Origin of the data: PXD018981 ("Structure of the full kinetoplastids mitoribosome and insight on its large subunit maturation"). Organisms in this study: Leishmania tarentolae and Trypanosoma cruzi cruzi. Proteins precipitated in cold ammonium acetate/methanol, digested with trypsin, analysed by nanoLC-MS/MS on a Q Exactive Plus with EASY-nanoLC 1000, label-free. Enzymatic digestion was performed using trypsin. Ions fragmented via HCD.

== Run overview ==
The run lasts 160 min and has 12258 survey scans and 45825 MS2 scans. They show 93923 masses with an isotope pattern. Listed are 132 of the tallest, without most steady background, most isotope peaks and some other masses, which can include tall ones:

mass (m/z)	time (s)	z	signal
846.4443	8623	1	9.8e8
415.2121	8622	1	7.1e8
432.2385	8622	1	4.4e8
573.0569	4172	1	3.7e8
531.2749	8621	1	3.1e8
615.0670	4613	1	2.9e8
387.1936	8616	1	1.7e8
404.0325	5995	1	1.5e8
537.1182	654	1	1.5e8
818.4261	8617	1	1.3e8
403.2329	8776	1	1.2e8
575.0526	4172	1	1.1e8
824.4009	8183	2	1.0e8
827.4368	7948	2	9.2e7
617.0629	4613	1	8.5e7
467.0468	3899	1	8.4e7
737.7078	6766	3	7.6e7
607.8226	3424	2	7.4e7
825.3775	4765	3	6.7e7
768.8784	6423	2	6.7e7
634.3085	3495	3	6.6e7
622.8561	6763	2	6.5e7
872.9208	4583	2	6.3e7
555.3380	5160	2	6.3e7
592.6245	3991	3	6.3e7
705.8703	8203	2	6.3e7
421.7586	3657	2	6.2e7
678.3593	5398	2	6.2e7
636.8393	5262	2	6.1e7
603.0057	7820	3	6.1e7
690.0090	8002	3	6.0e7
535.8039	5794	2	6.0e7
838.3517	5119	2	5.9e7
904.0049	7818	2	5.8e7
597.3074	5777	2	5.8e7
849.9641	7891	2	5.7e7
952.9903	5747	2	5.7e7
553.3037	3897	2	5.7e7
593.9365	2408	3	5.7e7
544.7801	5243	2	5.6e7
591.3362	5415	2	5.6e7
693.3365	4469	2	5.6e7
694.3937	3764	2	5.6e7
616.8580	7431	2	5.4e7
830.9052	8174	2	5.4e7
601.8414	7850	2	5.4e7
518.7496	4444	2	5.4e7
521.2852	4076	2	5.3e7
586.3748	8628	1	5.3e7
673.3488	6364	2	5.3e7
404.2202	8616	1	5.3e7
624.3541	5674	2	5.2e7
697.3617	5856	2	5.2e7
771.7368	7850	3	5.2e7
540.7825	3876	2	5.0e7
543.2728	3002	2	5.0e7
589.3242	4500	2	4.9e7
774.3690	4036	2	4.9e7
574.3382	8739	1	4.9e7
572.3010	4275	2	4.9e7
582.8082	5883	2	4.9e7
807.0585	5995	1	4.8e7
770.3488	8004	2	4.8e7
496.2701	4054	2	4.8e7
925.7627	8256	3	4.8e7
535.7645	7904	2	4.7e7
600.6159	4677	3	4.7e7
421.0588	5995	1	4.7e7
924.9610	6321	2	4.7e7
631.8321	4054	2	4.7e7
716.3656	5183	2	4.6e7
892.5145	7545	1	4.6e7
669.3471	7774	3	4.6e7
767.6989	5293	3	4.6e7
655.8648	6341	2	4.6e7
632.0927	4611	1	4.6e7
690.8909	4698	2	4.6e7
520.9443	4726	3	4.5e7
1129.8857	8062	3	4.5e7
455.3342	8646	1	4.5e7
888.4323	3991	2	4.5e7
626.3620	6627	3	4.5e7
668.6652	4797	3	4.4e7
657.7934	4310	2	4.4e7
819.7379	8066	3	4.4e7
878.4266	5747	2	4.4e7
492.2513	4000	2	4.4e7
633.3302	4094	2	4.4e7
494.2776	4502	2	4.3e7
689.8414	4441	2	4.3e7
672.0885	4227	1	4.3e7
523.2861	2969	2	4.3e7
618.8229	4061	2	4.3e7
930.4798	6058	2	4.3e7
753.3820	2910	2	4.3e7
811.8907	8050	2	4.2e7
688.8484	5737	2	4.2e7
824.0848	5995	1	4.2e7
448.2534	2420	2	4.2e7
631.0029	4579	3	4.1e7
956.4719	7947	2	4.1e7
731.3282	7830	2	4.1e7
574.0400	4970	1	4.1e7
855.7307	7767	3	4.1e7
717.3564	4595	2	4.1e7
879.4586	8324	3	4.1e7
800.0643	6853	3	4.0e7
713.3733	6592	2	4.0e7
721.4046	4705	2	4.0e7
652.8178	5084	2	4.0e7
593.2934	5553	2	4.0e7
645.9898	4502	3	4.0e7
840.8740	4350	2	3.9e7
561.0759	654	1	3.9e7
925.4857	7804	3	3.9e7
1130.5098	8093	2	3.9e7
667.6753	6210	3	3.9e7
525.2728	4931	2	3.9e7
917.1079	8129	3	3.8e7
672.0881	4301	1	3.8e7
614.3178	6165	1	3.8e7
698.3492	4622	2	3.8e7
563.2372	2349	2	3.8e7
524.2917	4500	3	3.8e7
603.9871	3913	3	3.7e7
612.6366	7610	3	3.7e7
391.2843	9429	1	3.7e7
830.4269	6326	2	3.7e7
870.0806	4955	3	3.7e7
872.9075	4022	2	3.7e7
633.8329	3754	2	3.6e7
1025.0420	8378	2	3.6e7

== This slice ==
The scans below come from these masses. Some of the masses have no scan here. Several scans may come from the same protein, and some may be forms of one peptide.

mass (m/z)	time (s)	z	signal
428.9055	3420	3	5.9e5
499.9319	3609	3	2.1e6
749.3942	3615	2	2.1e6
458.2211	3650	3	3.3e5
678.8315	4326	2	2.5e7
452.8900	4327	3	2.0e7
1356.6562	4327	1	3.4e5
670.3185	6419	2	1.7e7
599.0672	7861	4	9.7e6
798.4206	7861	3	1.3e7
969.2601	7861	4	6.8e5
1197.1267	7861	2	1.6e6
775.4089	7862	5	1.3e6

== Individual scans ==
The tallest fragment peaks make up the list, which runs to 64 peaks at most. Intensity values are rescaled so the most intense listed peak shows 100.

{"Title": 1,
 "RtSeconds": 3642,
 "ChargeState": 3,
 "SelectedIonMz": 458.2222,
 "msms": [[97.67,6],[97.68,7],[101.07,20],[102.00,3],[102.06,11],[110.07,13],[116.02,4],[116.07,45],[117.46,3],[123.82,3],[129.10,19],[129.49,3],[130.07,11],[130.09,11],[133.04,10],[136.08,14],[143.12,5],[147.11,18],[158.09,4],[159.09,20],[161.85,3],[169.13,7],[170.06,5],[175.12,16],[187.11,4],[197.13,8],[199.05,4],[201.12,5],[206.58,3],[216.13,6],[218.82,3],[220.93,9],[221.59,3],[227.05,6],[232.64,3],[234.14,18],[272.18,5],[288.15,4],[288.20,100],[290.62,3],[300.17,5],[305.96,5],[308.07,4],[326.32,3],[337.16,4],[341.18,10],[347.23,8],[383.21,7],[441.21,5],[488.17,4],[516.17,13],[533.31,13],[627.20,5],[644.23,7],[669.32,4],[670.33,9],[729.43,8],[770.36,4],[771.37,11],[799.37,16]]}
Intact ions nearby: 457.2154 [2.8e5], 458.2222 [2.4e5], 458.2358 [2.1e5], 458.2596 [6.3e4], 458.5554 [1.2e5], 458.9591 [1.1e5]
Peak annotations: 147.11 = y1+, 234.14 = y2+, 347.23 = y3+, 533.31 = y4+, 729.43 = y6+, 308.07 = b2+, 516.17 = b4+, 644.23 = b5+, 129.10 = y1-H2O+, 130.09 = y1-NH3+, 216.13 = y2-H2O+, 627.20 = b5-NH3+, 133.04 = a1+, 488.17 = a4+, 337.16 = int(AHQ), 383.21 = int(PVW), 101.07 = immonium Q, 110.07 = immonium H, 159.09 = immonium W
Candidate: C[Carbamidomethyl]M[Oxidation]AHQPVWLSK
Estimated confidence: 99%
Runners-up: none in contention

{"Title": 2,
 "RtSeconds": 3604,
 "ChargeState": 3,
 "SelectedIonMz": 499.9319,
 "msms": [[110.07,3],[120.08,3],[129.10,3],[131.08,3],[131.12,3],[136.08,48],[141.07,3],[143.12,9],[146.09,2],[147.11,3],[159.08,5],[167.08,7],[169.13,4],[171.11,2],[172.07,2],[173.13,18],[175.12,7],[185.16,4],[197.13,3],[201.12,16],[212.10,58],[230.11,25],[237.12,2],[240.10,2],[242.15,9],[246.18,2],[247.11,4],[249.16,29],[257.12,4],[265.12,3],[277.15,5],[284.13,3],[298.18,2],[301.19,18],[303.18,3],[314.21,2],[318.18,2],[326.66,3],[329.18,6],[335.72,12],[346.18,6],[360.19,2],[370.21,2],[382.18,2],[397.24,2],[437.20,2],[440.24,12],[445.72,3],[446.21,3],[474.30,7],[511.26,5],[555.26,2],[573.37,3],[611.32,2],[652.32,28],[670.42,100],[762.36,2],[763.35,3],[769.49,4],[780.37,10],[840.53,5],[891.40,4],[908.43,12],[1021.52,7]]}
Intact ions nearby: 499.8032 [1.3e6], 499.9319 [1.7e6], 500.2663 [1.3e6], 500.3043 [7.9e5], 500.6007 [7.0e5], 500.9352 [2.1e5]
Peak annotations: 175.12 = y1+, 303.18 = y2+, 440.24 = y3+, 555.26 = y4+, 652.32 = y5+, 326.66 = y5++, 780.37 = y6+, 908.43 = y7+, 1021.52 = y8+, 511.26 = y8++, 611.32 = y10++, 277.15 = b2+, 762.36 = y6-H2O+, 763.35 = y6-NH3+, 382.18 = y6-NH3++, 891.40 = y7-NH3+, 445.72 = y7-H2O++, 446.21 = y7-NH3++, 360.19 = b3-H2O+, 249.16 = a2+, 314.21 = int(TVI), 370.21 = int(IQQ), 110.07 = immonium H, 136.08 = immonium Y
Candidate: IYTVIQQPDHQR
Estimated confidence: 99%
Runners-up: none in contention

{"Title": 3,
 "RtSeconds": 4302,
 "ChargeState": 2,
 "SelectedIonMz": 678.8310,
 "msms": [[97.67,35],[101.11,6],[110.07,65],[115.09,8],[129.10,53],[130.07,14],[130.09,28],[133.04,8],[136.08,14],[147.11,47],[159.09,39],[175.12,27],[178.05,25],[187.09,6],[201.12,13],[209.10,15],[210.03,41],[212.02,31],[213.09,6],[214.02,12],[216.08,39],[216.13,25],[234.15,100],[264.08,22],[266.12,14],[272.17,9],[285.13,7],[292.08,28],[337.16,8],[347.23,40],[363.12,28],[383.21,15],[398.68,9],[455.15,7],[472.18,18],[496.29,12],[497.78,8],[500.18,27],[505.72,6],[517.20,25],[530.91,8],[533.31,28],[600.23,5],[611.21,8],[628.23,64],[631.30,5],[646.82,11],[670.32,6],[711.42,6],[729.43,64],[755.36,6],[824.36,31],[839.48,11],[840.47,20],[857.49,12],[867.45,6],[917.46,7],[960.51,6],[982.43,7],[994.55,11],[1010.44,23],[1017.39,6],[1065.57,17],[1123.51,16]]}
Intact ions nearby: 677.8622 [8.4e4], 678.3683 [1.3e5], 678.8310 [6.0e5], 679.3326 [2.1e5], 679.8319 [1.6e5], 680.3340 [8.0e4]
Relative to scan 1, this peptide measures about 16.00 Da lighter. Shared peaks include that scan's y1+, y2+, y3+, y4+ and y6+. Moved by the same mass: that scan's b2+ to 292.08, b4+ to 500.18, b5+ to 628.23.
Peak annotations: 147.11 = y1+, 234.15 = y2+, 347.23 = y3+, 533.31 = y4+, 729.43 = y6+, 857.49 = y7+, 994.55 = y8+, 497.78 = y8++, 292.08 = b2+, 363.12 = b3+, 500.18 = b4+, 628.23 = b5+, 824.36 = b7+, 1010.44 = b8+, 505.72 = b8++, 1123.51 = b9+, 129.10 = y1-H2O+, 130.09 = y1-NH3+, 216.13 = y2-H2O+, 711.42 = y6-H2O+, 839.48 = y7-H2O+, 840.47 = y7-NH3+, 611.21 = b5-NH3+, 133.04 = a1+, 264.08 = a2+, 472.18 = a4+, 670.32 = parent-NH3++, 201.12 = int(LS), 209.10 = int(AH), 266.12 = int(HQ), 337.16 = int(AHQ), 383.21 = int(PVW), 496.29 = int(PVWL), 101.11 = immonium K, 110.07 = immonium H, 159.09 = immonium W
Candidate: C[Carbamidomethyl]MAHQPVWLSK
Estimated confidence: 99%
Runners-up: none in contention

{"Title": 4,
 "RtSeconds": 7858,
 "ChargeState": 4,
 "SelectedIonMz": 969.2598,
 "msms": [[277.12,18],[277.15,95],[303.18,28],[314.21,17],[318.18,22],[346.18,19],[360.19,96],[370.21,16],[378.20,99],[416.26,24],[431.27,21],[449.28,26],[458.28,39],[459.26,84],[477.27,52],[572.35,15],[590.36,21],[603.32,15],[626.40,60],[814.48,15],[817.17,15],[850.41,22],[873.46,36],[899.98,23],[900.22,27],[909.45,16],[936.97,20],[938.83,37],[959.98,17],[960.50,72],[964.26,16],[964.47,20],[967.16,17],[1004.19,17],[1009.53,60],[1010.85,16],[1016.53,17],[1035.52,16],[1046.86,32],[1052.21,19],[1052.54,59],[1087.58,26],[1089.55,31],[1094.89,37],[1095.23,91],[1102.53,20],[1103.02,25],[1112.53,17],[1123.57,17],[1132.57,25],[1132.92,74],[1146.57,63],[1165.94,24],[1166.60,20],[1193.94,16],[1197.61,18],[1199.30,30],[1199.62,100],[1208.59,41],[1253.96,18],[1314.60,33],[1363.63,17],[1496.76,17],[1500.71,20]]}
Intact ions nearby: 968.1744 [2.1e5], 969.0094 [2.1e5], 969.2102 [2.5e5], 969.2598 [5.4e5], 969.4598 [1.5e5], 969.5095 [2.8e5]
Peak annotations: 458.28 = y7++, 938.83 = y23+++, 1009.53 = y25+++, 1052.21 = y26+++, 1094.89 = y27+++, 1199.30 = y30+++, 277.15 = b2+, 378.20 = b3+, 477.27 = b4+, 590.36 = b5+, 360.19 = b3-H2O+, 459.26 = b4-H2O+, 449.28 = a4+, 964.26 = parent-H2O++++, 314.21 = int(TVI), 370.21 = int(IQQ), 1052.54 = y26+++ isotope, 1095.23 = y27+++ isotope
Candidate: IYTVIQQPDHQRTEMLYQAWLGGLDRPYVRPK picked at isotope +2
Estimated confidence: 85%
Runners-up: none in contention

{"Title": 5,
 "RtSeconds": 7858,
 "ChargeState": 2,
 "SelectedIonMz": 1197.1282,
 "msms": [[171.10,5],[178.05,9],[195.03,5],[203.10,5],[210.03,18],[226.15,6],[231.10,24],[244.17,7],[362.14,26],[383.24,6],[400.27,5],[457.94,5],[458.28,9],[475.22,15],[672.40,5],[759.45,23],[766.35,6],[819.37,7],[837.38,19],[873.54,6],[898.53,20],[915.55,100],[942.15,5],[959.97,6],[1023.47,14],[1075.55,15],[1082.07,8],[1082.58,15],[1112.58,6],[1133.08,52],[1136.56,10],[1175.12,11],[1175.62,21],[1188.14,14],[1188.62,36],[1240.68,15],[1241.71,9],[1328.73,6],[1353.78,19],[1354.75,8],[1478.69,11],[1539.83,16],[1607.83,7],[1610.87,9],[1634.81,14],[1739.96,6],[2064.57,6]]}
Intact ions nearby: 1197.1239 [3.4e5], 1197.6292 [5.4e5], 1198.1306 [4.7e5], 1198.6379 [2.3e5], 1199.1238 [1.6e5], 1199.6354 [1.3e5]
Peak annotations: 244.17 = y2+, 400.27 = y3+, 759.45 = y6+, 915.55 = y7+, 1082.07 = y18++, 231.10 = b2+, 362.14 = b3+, 475.22 = b4+, 766.35 = b6+, 837.38 = b7+, 1023.47 = b8+, 1136.56 = b9+, 1478.69 = b13+, 1634.81 = b14+, 1075.55 = b18++, 226.15 = y2-H2O+, 383.24 = y3-NH3+, 898.53 = y7-NH3+, 1240.68 = y11-NH3+, 1353.78 = y12-NH3+, 1539.83 = y13-NH3+, 1610.87 = y14-NH3+, 819.37 = b7-H2O+, 203.10 = a2+, 1188.14 = parent-H2O++, 1188.62 = parent-NH3++, 1082.58 = y18++ isotope
Candidate: TEMLYQAWLGGLDRPYVRPK
Estimated confidence: 99%
Runners-up: none in contention

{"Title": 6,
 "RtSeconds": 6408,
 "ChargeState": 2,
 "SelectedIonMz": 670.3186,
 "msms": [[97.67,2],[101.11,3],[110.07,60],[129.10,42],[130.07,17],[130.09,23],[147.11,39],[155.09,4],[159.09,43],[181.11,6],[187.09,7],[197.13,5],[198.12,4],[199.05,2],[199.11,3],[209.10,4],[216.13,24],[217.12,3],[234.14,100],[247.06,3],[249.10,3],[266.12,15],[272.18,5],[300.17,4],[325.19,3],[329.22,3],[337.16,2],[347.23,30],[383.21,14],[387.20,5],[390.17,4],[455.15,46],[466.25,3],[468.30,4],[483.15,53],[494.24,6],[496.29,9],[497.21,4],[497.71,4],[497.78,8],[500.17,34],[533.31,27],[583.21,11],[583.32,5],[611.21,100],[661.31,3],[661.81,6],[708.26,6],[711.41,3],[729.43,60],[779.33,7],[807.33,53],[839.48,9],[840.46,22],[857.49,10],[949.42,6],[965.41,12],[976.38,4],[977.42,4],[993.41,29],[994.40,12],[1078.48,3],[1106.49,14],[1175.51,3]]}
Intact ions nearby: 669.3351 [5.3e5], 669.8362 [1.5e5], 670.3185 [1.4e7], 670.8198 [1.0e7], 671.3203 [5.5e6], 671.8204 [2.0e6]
Compared with scan 3, the neutral mass is about 17.02 Da lighter. Recurring here: that scan's y1+, y2+, y3+, y4+, y6+, y7+ and y8++. Shifted by that mass, divided by the ion's charge: that scan's b4+ to 483.15, b5+ to 611.21, b7+ to 807.33, b8+ to 993.41, b8++ to 497.21.
Peak annotations: 147.11 = y1+, 234.14 = y2+, 347.23 = y3+, 533.31 = y4+, 729.43 = y6+, 857.49 = y7+, 497.78 = y8++, 483.15 = b4+, 611.21 = b5+, 708.26 = b6+, 807.33 = b7+, 993.41 = b8+, 497.21 = b8++, 1106.49 = b9+, 129.10 = y1-H2O+, 130.09 = y1-NH3+, 216.13 = y2-H2O+, 217.12 = y2-NH3+, 329.22 = y3-H2O+, 711.41 = y6-H2O+, 839.48 = y7-H2O+, 840.46 = y7-NH3+, 976.38 = b8-NH3+, 1175.51 = b10-H2O+, 247.06 = a2+, 455.15 = a4+, 583.21 = a5+, 779.33 = a7+, 965.41 = a8+, 661.31 = parent-H2O++, 661.81 = parent-NH3++, 181.11 = int(AH-CO), 197.13 = int(PV), 209.10 = int(AH), 266.12 = int(HQ), 272.18 = int(WL-CO), 300.17 = int(WL), 325.19 = int(QPV), 337.16 = int(AHQ), 383.21 = int(PVW), 387.20 = int(WLS), 496.29 = int(PVWL), 583.32 = int(PVWLS), 101.11 = immonium K, 110.07 = immonium H, 159.09 = immonium W, 497.71 = b8++ isotope
Candidate: C[Pyro-carbamidomethyl]MAHQPVWLSK
Estimated confidence: 70%
Runners-up: none in contention

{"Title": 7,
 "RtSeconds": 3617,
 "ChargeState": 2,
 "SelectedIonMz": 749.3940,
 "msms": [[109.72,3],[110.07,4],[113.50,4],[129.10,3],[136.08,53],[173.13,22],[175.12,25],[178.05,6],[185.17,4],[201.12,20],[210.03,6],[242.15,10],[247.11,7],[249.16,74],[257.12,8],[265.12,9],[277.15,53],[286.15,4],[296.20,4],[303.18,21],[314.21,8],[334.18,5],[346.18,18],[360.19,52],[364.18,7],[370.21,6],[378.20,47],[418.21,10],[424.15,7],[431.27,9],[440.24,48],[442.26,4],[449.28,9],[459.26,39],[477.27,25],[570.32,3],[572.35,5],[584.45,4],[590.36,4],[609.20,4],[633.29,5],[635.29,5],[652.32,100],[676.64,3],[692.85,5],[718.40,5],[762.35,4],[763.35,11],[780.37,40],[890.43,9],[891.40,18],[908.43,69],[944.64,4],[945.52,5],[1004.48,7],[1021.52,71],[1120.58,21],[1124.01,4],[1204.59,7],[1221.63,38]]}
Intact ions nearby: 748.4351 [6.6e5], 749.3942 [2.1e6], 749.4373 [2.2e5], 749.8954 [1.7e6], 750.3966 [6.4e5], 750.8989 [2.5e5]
The same neutral mass as scan 2, at another charge and at about the same time. Recurring here: that scan's b2+, y1+, y2+, y3+, y5+, y6+, y7+ and y8+.
Peak annotations: 175.12 = y1+, 303.18 = y2+, 440.24 = y3+, 652.32 = y5+, 780.37 = y6+, 908.43 = y7+, 1021.52 = y8+, 1120.58 = y9+, 1221.63 = y10+, 692.85 = y11++, 277.15 = b2+, 378.20 = b3+, 477.27 = b4+, 590.36 = b5+, 286.15 = y2-NH3+, 635.29 = y5-NH3+, 763.35 = y6-NH3+, 890.43 = y7-H2O+, 891.40 = y7-NH3+, 1004.48 = y8-NH3+, 360.19 = b3-H2O+, 459.26 = b4-H2O+, 572.35 = b5-H2O+, 249.16 = a2+, 449.28 = a4+, 173.13 = int(TV-CO), 201.12 = int(TV), 242.15 = int(IQ), 247.11 = int(YT-H2O), 257.12 = int(QQ), 265.12 = int(YT), 296.20 = int(TVI-H2O), 314.21 = int(TVI), 346.18 = int(YTV-H2O), 364.18 = int(YTV), 370.21 = int(IQQ), 442.26 = int(TVIQ), 110.07 = immonium H, 136.08 = immonium Y
Candidate: IYTVIQQPDHQR
Estimated confidence: 99%
Runners-up: none in contention

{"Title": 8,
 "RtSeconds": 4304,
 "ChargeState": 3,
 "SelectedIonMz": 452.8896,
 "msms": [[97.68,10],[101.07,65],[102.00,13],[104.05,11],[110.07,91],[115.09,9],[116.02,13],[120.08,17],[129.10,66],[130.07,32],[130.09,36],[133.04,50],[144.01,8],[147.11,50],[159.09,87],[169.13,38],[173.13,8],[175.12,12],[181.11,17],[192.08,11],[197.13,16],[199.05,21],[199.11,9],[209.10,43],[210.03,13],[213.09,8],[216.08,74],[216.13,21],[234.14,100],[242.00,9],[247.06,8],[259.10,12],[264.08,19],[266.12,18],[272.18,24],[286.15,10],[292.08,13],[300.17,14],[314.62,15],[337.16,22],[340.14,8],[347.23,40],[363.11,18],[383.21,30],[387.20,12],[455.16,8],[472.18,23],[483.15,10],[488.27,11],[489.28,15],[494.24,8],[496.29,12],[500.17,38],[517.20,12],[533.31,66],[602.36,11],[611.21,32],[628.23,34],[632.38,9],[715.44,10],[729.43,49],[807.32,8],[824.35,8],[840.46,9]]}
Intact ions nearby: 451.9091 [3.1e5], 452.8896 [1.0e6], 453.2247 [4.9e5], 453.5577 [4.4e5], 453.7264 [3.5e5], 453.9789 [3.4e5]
The same neutral mass as scan 3, at another charge and at about the same time. Recurring here: scan 3's b4+, b5+, b7+, y1+, y2+, y3+, y4+ and y6+.
Peak annotations: 147.11 = y1+, 234.14 = y2+, 347.23 = y3+, 533.31 = y4+, 632.38 = y5+, 729.43 = y6+, 292.08 = b2+, 363.11 = b3+, 500.17 = b4+, 628.23 = b5+, 314.62 = b5++, 824.35 = b7+, 129.10 = y1-H2O+, 130.09 = y1-NH3+, 216.13 = y2-H2O+, 840.46 = y7-NH3+, 611.21 = b5-NH3+, 807.32 = b7-NH3+, 133.04 = a1+, 264.08 = a2+, 472.18 = a4+, 169.13 = int(PV-CO), 181.11 = int(AH-CO), 197.13 = int(PV), 209.10 = int(AH), 266.12 = int(HQ), 272.18 = int(WL-CO), 286.15 = int(VW), 300.17 = int(WL), 337.16 = int(AHQ), 340.14 = int(MAH), 383.21 = int(PVW), 387.20 = int(WLS), 496.29 = int(PVWL), 101.07 = immonium Q, 104.05 = immonium M, 110.07 = immonium H, 159.09 = immonium W
Candidate: C[Carbamidomethyl]MAHQPVWLSK
Estimated confidence: 99%
Runners-up: none in contention

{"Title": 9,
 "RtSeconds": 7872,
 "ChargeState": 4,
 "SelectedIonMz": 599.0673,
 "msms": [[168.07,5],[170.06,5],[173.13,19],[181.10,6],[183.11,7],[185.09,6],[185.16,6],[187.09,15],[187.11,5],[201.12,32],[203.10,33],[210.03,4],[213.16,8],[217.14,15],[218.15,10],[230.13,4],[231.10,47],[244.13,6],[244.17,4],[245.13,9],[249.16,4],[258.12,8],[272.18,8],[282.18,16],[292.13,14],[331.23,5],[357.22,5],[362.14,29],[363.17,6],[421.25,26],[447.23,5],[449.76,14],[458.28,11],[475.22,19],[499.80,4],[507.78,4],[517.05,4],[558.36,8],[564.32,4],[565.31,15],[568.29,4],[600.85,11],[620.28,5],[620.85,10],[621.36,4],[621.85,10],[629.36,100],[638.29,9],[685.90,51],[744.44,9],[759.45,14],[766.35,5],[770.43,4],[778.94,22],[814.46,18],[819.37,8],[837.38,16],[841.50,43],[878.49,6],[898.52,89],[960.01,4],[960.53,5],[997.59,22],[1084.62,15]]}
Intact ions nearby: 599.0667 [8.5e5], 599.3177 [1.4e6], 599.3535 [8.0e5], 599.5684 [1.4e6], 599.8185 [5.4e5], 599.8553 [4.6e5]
Same neutral mass as scan 5, at another charge and at about the same time. Recurring here: that scan's b2+, b3+, b4+, b6+, b7+, y2+ and y6+.
Peak annotations: 244.17 = y2+, 759.45 = y6+, 458.28 = y7++, 600.85 = y10++, 629.36 = y11++, 685.90 = y12++, 778.94 = y13++, 814.46 = y14++, 878.49 = y15++, 960.01 = y16++, 231.10 = b2+, 362.14 = b3+, 475.22 = b4+, 638.29 = b5+, 766.35 = b6+, 837.38 = b7+, 620.85 = y11-NH3++, 770.43 = y13-NH3++, 620.28 = b5-H2O+, 819.37 = b7-H2O+, 203.10 = a2+, 447.23 = a4+, 217.14 = int(ML-CO), 230.13 = int(AW-CO), 245.13 = int(ML), 258.12 = int(AW), 292.13 = int(YQ), 363.17 = int(YQA)
Candidate: TEMLYQAWLGGLDRPYVRPK
Estimated confidence: 99%
Runners-up: none in contention
Probable co-eluting peptide: LSVGPWNILAK, charge 2, m/z 599.35; its peaks: 201.12 = b2+, 218.15 = y2+, 331.23 = y3+, 357.22 = b4+, 558.36 = y5+, 744.44 = y6+, 841.50 = y7+, 898.52 = y8+, 997.59 = y9+, 1084.62 = y10+

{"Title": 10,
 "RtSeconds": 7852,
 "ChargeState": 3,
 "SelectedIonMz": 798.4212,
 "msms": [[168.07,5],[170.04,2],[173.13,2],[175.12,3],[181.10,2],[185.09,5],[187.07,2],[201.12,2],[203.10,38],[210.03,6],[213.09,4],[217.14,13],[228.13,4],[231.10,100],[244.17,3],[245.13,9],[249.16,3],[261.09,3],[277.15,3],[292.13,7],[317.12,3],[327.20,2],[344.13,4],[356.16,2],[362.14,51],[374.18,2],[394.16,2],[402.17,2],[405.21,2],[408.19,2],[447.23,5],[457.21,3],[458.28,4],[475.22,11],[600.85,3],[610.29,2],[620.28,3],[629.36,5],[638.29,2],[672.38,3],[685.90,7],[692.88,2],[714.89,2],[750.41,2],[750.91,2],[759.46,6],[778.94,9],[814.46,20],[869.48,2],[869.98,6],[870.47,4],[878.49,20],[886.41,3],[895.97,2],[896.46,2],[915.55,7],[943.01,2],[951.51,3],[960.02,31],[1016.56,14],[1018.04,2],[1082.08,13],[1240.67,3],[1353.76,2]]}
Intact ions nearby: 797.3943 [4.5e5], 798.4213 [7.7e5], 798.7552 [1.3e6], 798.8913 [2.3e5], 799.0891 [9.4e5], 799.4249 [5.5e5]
The same neutral mass as scan 5, at another charge and at about the same time. The peaks in common include scan 5's b2+, b3+, b4+, y2+, y6+, y7+ and y18++.
Peak annotations: 244.17 = y2+, 759.46 = y6+, 915.55 = y7+, 458.28 = y7++, 600.85 = y10++, 629.36 = y11++, 685.90 = y12++, 778.94 = y13++, 814.46 = y14++, 878.49 = y15++, 960.02 = y16++, 1016.56 = y17++, 1082.08 = y18++, 231.10 = b2+, 362.14 = b3+, 475.22 = b4+, 638.29 = b5+, 1240.67 = y11-NH3+, 1353.76 = y12-NH3+, 869.48 = y15-H2O++, 951.51 = y16-NH3++, 213.09 = b2-H2O+, 344.13 = b3-H2O+, 457.21 = b4-H2O+, 620.28 = b5-H2O+, 203.10 = a2+, 447.23 = a4+, 610.29 = a5+, 217.14 = int(ML-CO), 228.13 = int(LGG), 245.13 = int(ML), 249.16 = int(LY-CO), 261.09 = int(EM), 277.15 = int(LY), 292.13 = int(YQ), 374.18 = int(EML), 405.21 = int(LYQ), 408.19 = int(MLY)
Candidate: TEMLYQAWLGGLDRPYVRPK
Estimated confidence: 99%
Runners-up: none in contention

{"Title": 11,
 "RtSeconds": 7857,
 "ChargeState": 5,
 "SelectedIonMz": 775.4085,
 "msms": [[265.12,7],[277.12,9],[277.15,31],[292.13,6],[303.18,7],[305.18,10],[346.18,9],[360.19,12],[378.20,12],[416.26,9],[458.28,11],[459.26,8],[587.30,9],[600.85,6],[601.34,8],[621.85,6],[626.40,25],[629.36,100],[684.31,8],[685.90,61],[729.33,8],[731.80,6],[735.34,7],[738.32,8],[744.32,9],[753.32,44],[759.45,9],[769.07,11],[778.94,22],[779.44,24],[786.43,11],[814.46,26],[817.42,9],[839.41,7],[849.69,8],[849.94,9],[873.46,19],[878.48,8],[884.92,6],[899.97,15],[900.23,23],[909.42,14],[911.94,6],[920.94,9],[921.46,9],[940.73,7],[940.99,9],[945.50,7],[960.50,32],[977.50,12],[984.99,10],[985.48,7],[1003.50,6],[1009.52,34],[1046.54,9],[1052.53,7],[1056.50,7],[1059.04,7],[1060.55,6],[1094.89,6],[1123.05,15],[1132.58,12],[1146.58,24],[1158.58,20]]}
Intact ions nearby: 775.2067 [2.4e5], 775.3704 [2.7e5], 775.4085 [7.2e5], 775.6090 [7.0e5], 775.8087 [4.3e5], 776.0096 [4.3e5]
Peak annotations: 759.45 = y6+, 458.28 = y7++, 600.85 = y10++, 629.36 = y11++, 685.90 = y12++, 778.94 = y13++, 814.46 = y14++, 878.48 = y15++, 1009.52 = y25+++, 1094.89 = y27+++, 1132.58 = y28+++, 277.15 = b2+, 378.20 = b3+, 920.94 = b15++, 977.50 = b16++, 1059.04 = b17++, 1123.05 = b18++, 1158.58 = b19++, 360.19 = b3-H2O+, 459.26 = b4-H2O+, 911.94 = b15-H2O++, 265.12 = int(YT), 292.13 = int(YQ), 779.44 = y13++ isotope
Candidate: IYTVIQQPDHQRTEMLYQAWLGGLDRPYVRPK picked at isotope +1
Estimated confidence: 99%
Runners-up: none in contention

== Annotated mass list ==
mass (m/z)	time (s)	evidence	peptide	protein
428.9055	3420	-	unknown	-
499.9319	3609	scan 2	IYTVIQQPDHQR	Uncharacterized protein (A0A640KIL4)
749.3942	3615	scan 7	IYTVIQQPDHQR	Uncharacterized protein (A0A640KIL4)
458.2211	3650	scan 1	C[Carbamidomethyl]M[Oxidation]AHQPVWLSK	Uncharacterized protein (A0A640KIL4)
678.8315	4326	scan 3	C[Carbamidomethyl]MAHQPVWLSK	Uncharacterized protein (A0A640KIL4)
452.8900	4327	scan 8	C[Carbamidomethyl]MAHQPVWLSK	Uncharacterized protein (A0A640KIL4)
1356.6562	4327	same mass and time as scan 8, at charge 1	C[Carbamidomethyl]MAHQPVWLSK	Uncharacterized protein (A0A640KIL4)
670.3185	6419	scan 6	C[Pyro-carbamidomethyl]MAHQPVWLSK (uncertain)	Uncharacterized protein (A0A640KIL4), if the peptide is right
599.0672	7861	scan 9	TEMLYQAWLGGLDRPYVRPK	Uncharacterized protein (A0A640KIL4)
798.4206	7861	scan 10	TEMLYQAWLGGLDRPYVRPK	Uncharacterized protein (A0A640KIL4)
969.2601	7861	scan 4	IYTVIQQPDHQRTEMLYQAWLGGLDRPYVRPK picked at isotope +2	Uncharacterized protein (A0A640KIL4)
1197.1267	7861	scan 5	TEMLYQAWLGGLDRPYVRPK	Uncharacterized protein (A0A640KIL4)
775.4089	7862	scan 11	IYTVIQQPDHQRTEMLYQAWLGGLDRPYVRPK picked at isotope +1	Uncharacterized protein (A0A640KIL4)

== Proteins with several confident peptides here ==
- Scans 1, 2, 3, 4, 5, 7, 8, 9, 10 and 11: 4 peptides of Uncharacterized protein (LtaPh_1513400, A0A640KIL4). These scans cover residues 31-73 of its 295 residues. Scan 6 may belong here too.